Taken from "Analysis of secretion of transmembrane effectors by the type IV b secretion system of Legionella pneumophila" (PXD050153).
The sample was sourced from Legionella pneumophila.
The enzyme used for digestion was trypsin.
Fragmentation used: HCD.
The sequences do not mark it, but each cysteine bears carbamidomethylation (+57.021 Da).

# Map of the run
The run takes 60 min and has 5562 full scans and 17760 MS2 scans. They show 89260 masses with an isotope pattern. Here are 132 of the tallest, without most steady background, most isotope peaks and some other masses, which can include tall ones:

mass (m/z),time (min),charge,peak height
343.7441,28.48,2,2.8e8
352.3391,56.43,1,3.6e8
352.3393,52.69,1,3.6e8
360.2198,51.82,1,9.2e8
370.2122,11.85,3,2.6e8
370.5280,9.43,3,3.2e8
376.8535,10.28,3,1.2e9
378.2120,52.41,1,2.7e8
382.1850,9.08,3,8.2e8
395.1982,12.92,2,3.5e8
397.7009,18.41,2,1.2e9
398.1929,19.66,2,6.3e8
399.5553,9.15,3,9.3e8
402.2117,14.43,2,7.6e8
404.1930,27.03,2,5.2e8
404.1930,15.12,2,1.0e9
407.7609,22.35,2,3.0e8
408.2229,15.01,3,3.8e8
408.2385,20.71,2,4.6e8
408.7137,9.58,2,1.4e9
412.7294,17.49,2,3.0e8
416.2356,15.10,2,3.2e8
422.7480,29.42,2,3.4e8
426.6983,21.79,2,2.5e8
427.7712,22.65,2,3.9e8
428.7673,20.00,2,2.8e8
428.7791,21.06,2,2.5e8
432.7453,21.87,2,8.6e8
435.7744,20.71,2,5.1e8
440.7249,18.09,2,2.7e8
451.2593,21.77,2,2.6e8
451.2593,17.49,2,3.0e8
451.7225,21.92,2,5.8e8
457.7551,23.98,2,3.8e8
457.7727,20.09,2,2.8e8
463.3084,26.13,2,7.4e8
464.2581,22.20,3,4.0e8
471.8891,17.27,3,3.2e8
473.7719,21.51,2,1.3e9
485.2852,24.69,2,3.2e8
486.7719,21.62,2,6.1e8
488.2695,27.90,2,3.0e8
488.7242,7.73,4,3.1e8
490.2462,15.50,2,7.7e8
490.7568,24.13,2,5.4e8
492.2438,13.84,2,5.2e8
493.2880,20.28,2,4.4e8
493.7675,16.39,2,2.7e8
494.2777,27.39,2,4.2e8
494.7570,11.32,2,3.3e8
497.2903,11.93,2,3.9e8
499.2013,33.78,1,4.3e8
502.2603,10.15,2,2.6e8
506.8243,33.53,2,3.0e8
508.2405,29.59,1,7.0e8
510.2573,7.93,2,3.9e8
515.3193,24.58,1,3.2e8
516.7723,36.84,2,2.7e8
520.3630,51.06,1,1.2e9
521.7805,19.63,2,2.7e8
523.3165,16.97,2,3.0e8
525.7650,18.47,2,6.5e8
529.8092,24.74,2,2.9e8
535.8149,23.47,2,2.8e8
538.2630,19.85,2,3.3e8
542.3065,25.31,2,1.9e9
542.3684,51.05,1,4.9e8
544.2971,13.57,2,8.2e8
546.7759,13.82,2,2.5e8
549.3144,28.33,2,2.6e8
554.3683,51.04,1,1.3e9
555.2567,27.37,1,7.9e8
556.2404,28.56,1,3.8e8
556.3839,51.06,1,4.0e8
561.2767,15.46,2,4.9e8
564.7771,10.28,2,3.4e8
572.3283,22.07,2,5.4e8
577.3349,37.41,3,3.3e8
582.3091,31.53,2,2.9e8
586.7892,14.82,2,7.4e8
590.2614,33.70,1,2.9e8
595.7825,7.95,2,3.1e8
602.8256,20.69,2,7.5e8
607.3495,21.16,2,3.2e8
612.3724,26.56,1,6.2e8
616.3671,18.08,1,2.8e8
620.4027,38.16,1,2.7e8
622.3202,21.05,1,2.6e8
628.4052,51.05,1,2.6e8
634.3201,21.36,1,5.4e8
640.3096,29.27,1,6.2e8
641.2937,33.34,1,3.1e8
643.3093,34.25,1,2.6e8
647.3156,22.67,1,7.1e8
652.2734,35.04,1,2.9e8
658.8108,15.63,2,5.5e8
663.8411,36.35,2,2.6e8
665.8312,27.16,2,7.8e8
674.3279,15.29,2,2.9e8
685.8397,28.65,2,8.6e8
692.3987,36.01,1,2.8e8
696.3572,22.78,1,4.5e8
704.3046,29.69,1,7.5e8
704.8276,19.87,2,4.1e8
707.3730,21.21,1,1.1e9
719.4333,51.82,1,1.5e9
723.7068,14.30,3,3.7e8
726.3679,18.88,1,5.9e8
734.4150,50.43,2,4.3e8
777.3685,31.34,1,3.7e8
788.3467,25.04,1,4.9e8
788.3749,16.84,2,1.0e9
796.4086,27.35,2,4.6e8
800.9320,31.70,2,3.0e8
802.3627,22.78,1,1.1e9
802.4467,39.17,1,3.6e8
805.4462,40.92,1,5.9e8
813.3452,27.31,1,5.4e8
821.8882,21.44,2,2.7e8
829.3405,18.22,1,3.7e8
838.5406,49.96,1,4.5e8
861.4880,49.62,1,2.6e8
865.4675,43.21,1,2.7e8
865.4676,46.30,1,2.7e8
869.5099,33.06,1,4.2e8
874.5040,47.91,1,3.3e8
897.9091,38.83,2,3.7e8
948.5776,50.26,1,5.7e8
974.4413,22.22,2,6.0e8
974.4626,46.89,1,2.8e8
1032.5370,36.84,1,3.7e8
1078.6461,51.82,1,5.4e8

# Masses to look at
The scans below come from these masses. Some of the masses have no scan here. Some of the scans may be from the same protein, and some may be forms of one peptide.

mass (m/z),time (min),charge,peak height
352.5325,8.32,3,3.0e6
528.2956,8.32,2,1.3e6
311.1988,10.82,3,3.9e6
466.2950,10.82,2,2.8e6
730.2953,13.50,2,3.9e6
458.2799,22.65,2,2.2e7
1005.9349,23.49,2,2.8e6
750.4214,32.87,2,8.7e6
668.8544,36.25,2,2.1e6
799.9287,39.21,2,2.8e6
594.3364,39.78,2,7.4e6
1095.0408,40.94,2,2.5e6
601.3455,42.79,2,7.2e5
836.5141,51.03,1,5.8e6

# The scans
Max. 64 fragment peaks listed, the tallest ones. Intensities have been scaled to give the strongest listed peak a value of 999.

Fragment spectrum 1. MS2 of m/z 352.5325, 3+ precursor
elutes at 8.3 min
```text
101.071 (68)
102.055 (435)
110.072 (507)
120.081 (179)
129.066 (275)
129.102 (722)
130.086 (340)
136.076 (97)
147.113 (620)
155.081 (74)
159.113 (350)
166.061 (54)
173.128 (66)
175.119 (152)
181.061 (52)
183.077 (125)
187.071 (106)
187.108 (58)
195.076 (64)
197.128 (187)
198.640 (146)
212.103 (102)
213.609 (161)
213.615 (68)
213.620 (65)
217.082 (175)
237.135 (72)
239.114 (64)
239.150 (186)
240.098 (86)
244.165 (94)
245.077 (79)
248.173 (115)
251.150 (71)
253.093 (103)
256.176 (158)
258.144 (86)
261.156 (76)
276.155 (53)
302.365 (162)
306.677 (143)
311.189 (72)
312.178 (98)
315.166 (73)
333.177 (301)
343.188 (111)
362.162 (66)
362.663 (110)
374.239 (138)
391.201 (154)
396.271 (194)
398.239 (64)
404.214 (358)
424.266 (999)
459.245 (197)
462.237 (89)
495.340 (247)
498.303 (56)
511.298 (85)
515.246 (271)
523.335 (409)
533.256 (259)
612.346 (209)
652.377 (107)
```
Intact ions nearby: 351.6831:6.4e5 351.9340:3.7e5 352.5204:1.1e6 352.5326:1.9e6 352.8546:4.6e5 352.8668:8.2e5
Explained peaks:
147.113: y1
276.155: y2
333.177: y3
404.214: y4
533.256: y5
256.176: b2
424.266: b4
523.335: b5
652.377: b6
129.102: y1-H2O
130.086: y1-NH3
258.144: y2-H2O
315.166: y3-H2O
515.246: y5-H2O
239.150: b2-NH3
120.081: b2-NH3²⁺
396.271: a4
495.340: a5
102.055: E immonium
Best candidate: VRPAVEAGEK
Confidence: 0.99

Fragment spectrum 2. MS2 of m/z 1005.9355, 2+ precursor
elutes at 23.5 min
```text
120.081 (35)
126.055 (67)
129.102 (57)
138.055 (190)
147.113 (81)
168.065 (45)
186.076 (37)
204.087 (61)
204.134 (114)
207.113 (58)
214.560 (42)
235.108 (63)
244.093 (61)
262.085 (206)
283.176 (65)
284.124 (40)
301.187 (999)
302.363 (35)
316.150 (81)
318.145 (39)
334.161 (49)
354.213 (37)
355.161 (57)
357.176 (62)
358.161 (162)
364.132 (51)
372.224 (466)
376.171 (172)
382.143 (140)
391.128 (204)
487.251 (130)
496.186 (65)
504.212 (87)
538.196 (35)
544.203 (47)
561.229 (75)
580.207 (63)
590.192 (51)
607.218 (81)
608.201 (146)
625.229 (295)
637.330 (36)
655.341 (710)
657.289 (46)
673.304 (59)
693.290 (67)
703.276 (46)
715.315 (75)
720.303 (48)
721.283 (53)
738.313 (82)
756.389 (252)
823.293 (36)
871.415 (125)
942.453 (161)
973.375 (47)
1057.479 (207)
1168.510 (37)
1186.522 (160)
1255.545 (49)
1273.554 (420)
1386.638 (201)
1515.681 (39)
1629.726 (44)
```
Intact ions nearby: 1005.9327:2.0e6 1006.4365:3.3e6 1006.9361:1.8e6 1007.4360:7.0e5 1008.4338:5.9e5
Explained peaks:
147.113: y1
204.134: y2
301.187: y3
372.224: y4
487.251: y5
655.341: y7
756.389: y8
871.415: y9
942.453: y10
1057.479: y11
1186.522: y12
1273.554: y13
1386.638: y14
1515.681: y15
1629.726: y16
235.108: b2
382.143: b3
496.186: b4
625.229: b5
738.313: b6
129.102: y1-H2O
283.176: y3-H2O
354.213: y4-H2O
637.330: y7-H2O
1168.510: y12-H2O
1255.545: y13-H2O
318.145: b3-CH4SO
364.132: b3-H2O
561.229: b5-CH4SO
607.218: b5-H2O
608.201: b5-NH3
720.303: b6-H2O
721.283: b6-NH3
207.113: a2
244.093: internal-NE
262.085: internal-M[+15.9949]N
284.124: internal-PAD
355.161: internal-PADA
357.176: internal-NEL
391.128: internal-M[+15.9949]NE
504.212: internal-M[+15.9949]NEL
538.196: internal-FM[+15.9949]NE
120.081: F immonium
Best candidate: SFM[+15.9949]NELSEDADTPADAPGK
Confidence: 0.99

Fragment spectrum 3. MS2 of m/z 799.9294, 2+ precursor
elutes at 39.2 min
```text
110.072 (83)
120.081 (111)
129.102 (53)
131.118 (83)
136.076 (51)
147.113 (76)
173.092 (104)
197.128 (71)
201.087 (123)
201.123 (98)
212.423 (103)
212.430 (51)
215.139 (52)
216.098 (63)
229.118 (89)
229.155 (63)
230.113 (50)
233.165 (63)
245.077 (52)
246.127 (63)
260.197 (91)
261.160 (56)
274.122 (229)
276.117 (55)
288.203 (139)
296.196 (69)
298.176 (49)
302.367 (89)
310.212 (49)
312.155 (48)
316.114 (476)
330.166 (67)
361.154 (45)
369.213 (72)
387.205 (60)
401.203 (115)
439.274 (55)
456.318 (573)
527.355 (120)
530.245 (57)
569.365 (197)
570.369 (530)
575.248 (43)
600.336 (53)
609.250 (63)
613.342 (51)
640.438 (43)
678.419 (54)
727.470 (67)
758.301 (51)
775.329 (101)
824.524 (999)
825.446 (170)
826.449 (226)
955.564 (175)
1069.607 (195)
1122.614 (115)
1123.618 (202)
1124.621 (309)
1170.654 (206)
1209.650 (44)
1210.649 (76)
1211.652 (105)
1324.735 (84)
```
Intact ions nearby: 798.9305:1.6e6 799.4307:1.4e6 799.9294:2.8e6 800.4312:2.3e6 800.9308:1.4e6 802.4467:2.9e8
Explained peaks: none
Best candidate: unidentified

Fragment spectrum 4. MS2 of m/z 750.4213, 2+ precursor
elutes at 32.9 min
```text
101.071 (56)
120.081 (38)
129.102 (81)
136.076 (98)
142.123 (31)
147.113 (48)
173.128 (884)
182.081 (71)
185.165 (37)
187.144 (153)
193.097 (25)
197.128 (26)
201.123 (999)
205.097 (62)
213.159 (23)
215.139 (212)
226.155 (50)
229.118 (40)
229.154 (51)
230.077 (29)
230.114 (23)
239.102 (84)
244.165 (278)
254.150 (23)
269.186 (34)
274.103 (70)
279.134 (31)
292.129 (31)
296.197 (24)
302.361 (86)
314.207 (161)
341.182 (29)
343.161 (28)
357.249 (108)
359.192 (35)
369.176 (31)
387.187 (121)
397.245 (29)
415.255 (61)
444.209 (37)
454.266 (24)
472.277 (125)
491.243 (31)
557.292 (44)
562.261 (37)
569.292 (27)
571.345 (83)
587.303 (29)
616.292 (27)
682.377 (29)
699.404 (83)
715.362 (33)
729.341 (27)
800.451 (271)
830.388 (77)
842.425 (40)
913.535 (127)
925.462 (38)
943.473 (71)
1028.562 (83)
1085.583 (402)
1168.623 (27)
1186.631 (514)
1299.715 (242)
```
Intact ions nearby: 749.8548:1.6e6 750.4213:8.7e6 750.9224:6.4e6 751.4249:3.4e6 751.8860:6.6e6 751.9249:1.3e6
Explained peaks:
147.113: y1
244.165: y2
357.249: y3
571.345: y5
699.404: y6
800.451: y7
913.535: y8
1085.583: y10
1186.631: y11
1299.715: y12
201.123: b2
314.207: b3
415.255: b4
472.277: b5
587.303: b6
1028.562: b10
129.102: y1-H2O
226.155: y2-H2O
1168.623: y11-H2O
296.197: b3-H2O
397.245: b4-H2O
454.266: b5-H2O
569.292: b6-H2O
682.377: b7-H2O
173.128: a2
185.165: internal-VI-CO
187.144: internal-IT-CO
197.128: internal-IT-H2O
213.159: internal-VI
215.139: internal-IT
229.118: internal-DI
230.114: internal-TQ
274.103: internal-TGD
343.161: internal-QVD
387.187: internal-ITGD
444.209: internal-TQVD
101.071: Q immonium
Best candidate: TVITGDITQVDLPK
Confidence: 0.99

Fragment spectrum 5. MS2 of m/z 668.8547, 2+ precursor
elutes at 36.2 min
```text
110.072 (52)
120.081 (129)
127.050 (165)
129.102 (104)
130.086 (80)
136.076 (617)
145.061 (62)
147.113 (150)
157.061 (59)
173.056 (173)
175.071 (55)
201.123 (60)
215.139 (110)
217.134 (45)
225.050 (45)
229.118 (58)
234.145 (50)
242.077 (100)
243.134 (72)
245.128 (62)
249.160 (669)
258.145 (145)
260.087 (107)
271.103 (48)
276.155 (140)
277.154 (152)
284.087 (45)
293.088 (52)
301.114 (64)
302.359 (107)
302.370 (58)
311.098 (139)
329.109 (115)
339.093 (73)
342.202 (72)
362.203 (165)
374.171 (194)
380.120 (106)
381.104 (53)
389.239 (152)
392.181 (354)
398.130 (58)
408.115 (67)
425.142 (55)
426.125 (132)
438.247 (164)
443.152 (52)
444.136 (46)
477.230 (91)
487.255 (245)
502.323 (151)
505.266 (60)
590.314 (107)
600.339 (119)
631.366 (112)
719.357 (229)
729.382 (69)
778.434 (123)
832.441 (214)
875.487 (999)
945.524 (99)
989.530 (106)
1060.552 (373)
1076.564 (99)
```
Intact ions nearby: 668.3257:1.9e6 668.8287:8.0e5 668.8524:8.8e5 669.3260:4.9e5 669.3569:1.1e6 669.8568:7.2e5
Explained peaks:
147.113: y1
234.145: y2
362.203: y4
477.230: y5
590.314: y6
719.357: y7
832.441: y8
945.524: y9
1060.552: y10
277.154: b2
392.181: b3
505.266: b4
129.102: y1-H2O
130.086: y1-NH3
374.171: b3-H2O
487.255: b4-H2O
600.339: b5-H2O
729.382: b6-H2O
249.160: a2
145.061: internal-DG-CO
173.056: internal-DG
201.123: internal-ID-CO
215.139: internal-IE-CO
229.118: internal-ID
243.134: internal-IE
342.202: internal-IDL
136.076: Y immonium
Best candidate: YIDLIEIDGASK
Confidence: 0.99

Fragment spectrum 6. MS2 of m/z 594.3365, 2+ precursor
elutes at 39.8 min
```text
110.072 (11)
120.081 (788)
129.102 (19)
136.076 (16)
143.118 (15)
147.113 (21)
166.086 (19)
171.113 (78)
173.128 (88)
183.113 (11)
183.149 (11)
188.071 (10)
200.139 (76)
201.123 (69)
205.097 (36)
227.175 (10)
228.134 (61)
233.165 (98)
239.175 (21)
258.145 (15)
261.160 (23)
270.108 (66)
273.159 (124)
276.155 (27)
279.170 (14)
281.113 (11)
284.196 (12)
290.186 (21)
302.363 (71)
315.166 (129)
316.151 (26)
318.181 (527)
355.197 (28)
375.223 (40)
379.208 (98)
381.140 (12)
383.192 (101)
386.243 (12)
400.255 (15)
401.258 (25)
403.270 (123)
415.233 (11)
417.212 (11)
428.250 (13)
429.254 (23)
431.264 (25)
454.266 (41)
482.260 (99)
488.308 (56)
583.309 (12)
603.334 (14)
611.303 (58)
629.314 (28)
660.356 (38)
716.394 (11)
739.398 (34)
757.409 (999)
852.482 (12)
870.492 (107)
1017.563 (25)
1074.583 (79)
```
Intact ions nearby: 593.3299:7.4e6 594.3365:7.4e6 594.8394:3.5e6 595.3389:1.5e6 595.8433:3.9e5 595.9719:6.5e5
Explained peaks:
147.113: y1
276.155: y2
375.223: y3
488.308: y4
603.334: y5
660.356: y6
757.409: y7
379.208: y7²⁺
870.492: y8
1017.563: y9
1074.583: y10
171.113: b2
318.181: b3
431.264: b4
129.102: y1-H2O
258.145: y2-H2O
739.398: y7-H2O
852.482: y8-H2O
143.118: a2
290.186: a3
403.270: a4
205.097: internal-GF
233.165: internal-FL-CO
261.160: internal-FL
270.108: internal-PGD
383.192: internal-LPGD
415.233: internal-GFLP
482.260: internal-PGDLV
611.303: internal-PGDLVE
120.081: F immonium
Best candidate: LGFLPGDLVEK
Confidence: 0.99

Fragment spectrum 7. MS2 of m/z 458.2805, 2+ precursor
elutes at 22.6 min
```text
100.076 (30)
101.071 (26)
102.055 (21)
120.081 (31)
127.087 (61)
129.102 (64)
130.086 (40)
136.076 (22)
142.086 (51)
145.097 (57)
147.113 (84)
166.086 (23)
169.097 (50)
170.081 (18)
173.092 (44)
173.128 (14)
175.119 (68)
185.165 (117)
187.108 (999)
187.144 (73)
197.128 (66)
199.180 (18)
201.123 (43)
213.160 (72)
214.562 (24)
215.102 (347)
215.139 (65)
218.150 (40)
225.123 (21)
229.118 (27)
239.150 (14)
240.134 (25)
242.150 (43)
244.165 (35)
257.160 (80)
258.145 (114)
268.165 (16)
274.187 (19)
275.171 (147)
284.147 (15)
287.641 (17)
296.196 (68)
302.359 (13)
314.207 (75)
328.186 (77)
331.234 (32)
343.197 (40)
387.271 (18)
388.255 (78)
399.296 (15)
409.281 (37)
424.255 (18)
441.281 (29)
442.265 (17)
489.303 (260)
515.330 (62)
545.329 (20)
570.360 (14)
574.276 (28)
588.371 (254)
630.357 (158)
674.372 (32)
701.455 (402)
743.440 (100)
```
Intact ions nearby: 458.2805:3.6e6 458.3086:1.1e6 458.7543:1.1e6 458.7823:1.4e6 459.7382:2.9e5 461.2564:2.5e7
Explained peaks:
147.113: y1
218.150: y2
331.234: y3
588.371: y5
701.455: y6
215.102: b2
328.186: b3
129.102: y1-H2O
130.086: y1-NH3
201.123: y2-NH3
314.207: y3-NH3
442.265: y4-H2O
570.360: y5-H2O
187.108: a2
240.134: internal-KE-H2O
258.145: internal-KE
102.055: E immonium
Best candidate: AE[+14.0157]IKELAK
Confidence: 0.85

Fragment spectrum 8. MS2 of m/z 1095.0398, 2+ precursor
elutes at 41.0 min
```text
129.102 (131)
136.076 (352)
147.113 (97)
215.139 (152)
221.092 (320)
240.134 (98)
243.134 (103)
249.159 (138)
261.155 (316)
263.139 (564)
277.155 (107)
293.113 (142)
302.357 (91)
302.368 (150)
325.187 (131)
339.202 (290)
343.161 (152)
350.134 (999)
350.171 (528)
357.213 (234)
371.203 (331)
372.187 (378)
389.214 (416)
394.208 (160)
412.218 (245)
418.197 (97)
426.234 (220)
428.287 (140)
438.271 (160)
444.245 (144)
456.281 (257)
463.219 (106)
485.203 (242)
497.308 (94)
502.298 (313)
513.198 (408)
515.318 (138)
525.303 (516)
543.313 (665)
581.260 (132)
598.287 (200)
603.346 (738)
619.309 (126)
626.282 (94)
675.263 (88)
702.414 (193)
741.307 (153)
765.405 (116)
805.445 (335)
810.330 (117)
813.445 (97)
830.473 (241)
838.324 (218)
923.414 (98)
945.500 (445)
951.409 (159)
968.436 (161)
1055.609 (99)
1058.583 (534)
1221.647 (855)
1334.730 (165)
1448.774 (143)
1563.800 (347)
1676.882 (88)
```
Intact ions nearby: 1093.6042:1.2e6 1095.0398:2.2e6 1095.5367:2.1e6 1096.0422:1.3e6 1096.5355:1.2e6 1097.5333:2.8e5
Explained peaks:
147.113: y1
261.155: y2
389.214: y3
502.298: y4
603.346: y5
702.414: y6
830.473: y7
945.500: y8
1058.583: y9
1221.647: y10
1334.730: y11
1448.774: y12
1563.800: y13
1676.882: y14
221.092: b2
350.134: b3
513.198: b4
626.282: b5
741.307: b6
968.436: b8
129.102: y1-H2O
371.203: y3-H2O
372.187: y3-NH3
813.445: y7-NH3
838.324: b7-NH3
951.409: b8-NH3
485.203: a4
598.287: a5
215.139: internal-TI
249.159: internal-YI-CO
277.155: internal-YI
293.113: internal-EY
343.161: internal-IDN
463.219: internal-GEYI
136.076: Y immonium
Best candidate: YGEYIDNLYLDQVTIQNK
Confidence: 0.99

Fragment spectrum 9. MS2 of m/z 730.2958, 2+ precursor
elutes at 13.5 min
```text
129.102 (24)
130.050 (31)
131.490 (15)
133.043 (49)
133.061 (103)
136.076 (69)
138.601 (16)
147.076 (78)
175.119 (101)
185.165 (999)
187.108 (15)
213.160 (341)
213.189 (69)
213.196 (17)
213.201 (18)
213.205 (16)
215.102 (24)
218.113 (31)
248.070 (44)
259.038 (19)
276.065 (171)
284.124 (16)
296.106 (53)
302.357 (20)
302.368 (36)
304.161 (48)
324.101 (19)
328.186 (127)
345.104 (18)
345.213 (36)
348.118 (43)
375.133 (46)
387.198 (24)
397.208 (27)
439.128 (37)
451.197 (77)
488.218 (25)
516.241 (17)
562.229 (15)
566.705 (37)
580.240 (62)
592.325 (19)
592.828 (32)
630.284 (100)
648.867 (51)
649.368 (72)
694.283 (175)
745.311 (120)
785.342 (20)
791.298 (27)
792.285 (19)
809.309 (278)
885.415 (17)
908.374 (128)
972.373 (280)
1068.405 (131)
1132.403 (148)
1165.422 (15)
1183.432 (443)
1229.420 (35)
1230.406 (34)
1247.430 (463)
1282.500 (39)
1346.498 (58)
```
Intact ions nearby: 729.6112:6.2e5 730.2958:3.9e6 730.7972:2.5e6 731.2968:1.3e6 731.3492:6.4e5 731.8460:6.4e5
Explained peaks:
175.119: y1
304.161: y2
451.197: y3
580.240: y4
694.283: y5
809.309: y6
972.373: y7
1132.403: y8
566.705: y8²⁺
1247.430: y9
1346.498: y10
213.160: b2
328.186: b3
488.218: b4
387.198: y3-CH4SO
516.241: y4-CH4SO
562.229: y4-H2O
630.284: y5-CH4SO
745.311: y6-CH4SO
791.298: y6-H2O
792.285: y6-NH3
908.374: y7-CH4SO
1068.405: y8-CH4SO
1183.432: y9-CH4SO
1229.420: y9-H2O
1230.406: y9-NH3
1282.500: y10-CH4SO
185.165: a2
187.108: internal-VD-CO
215.102: internal-VD
248.070: internal-DC-CO
276.065: internal-DC
296.106: internal-CY-CO
324.101: internal-CY
375.133: internal-VDC
439.128: internal-DCY
133.043: C(cam) immonium
136.076: Y immonium
Best candidate: IVDCYDNEM[+15.9949]ER
Confidence: 0.99

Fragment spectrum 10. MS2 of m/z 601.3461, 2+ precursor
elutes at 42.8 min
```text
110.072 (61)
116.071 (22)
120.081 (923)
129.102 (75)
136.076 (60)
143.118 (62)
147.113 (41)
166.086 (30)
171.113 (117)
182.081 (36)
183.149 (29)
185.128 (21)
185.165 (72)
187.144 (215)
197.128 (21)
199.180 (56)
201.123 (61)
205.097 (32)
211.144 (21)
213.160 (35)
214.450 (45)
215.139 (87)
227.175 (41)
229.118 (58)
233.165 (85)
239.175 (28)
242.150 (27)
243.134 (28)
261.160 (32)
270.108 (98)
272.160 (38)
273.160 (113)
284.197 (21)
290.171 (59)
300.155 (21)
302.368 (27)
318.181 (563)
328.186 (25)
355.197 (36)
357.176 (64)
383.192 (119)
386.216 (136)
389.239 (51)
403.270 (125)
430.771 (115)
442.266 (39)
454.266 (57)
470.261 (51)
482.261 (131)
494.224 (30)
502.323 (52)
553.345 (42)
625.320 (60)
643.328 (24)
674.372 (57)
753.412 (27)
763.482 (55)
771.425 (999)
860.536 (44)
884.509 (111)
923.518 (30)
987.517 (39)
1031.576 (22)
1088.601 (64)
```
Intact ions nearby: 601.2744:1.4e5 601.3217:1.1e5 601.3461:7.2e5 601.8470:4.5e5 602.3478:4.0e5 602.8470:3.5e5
Compared with scan 6, this peptide measures about 14.02 Da heavier. The peaks in common include that scan's b2, b3 and y1. Shifted by that mass: scan 6's y2 to 290.171, y3 to 389.239, y4 to 502.323, y6 to 674.372, y7 to 771.425.
Explained peaks:
147.113: y1
290.171: y2
389.239: y3
502.323: y4
674.372: y6
771.425: y7
386.216: y7²⁺
884.509: y8
1031.576: y9
1088.601: y10
171.113: b2
318.181: b3
129.102: y1-H2O
272.160: y2-H2O
753.412: y7-H2O
143.118: a2
183.149: internal-LP-CO
185.165: internal-LV-CO
201.123: internal-DL-CO
205.097: internal-GF
211.144: internal-LP
213.160: internal-LV
215.139: internal-VE[+14.0157]-CO
229.118: internal-DL
233.165: internal-FL-CO
243.134: internal-VE[+14.0157]
261.160: internal-FL
270.108: internal-PGD
328.186: internal-DLV
383.192: internal-LPGD
482.261: internal-PGDLV
625.320: internal-PGDLVE[+14.0157]
120.081: F immonium
Best candidate: LGFLPGDLVE[+14.0157]K
Confidence: 0.90

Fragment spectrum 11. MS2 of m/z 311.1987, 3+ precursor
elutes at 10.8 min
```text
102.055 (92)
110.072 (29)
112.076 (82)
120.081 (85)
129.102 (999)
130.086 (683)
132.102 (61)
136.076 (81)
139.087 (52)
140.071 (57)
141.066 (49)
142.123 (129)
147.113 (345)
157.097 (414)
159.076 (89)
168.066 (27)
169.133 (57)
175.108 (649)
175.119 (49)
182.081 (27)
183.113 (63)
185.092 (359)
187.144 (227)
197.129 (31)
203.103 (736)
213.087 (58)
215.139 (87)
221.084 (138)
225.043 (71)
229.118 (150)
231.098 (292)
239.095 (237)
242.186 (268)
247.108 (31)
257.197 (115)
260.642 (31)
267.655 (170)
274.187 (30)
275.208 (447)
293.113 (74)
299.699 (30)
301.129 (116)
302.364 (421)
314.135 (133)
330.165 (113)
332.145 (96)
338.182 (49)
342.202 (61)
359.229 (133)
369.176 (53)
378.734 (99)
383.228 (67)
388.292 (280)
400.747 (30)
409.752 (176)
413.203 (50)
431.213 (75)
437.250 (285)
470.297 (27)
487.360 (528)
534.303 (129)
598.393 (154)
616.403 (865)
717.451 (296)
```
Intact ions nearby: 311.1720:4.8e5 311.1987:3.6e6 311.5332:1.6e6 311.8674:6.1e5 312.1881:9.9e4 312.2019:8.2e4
Explained peaks:
147.113: y1
275.208: y2
388.292: y3
487.360: y4
616.403: y5
717.451: y6
359.229: y6²⁺
409.752: y7²⁺
215.139: b2
129.102: y1-H2O
130.086: y1-NH3
257.197: y2-H2O
598.393: y5-H2O
299.699: y5-H2O²⁺
400.747: y7-H2O²⁺
197.129: b2-H2O
187.144: a2
314.135: internal-TTE-H2O
330.165: internal-TEV
332.145: internal-TTE
342.202: internal-EVI
431.213: internal-TTEV
470.297: internal-EVIK
102.055: E immonium
Best candidate: ITTEVIKK
Confidence: 0.99

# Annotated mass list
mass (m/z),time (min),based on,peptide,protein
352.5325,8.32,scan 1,VRPAVEAGEK,PhoH-like protein (A0AAN5Q121)
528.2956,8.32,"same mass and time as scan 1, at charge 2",VRPAVEAGEK,PhoH-like protein (A0AAN5Q121)
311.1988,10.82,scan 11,ITTEVIKK,DUF3298/DUF4163 domain-containing protein (A0A2S6F1G7)
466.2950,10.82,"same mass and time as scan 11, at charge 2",ITTEVIKK,DUF3298/DUF4163 domain-containing protein (A0A2S6F1G7)
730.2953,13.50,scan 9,IVDCYDNEM[+15.9949]ER,PhoH-like protein (A0AAN5Q121)
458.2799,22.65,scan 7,AE[+14.0157]IKELAK,dnaX
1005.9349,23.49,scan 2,SFM[+15.9949]NELSEDADTPADAPGK,DUF3298/DUF4163 domain-containing protein (A0A2S6F1G7)
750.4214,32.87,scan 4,TVITGDITQVDLPK,PhoH-like protein (A0AAN5Q121)
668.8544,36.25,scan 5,YIDLIEIDGASK,dnaX
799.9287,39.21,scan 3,unlabelled,-
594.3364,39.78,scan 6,LGFLPGDLVEK,PhoH-like protein (A0AAN5Q121)
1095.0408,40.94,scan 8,YGEYIDNLYLDQVTIQNK,Chemotaxis methyl-accepting receptor HlyB-like 4HB MCP domain-containing protein (A0A133WX94)
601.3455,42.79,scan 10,LGFLPGDLVE[+14.0157]K,PhoH-like protein (A0AAN5Q121)
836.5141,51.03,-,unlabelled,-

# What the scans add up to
- Scans 1, 4, 6, 9 and 10: 4 peptides of PhoH-like protein (JBK99_05760, A0AAN5Q121). These scans cover residues 158-178, 252-265 and 303-313 of its 316 residues.
- Scans 2 and 11: 2 peptides of DUF3298/DUF4163 domain-containing protein (C3928_04285, A0A2S6F1G7). These scans cover residues 27-34 and 68-86 of its 231 residues.
- Scans 5 and 7: 2 peptides of DNA polymerase III subunit gamma/tau (dnaX, A0AAP3MBR0). These scans cover residues 87-98 and 309-316 of its 556 residues.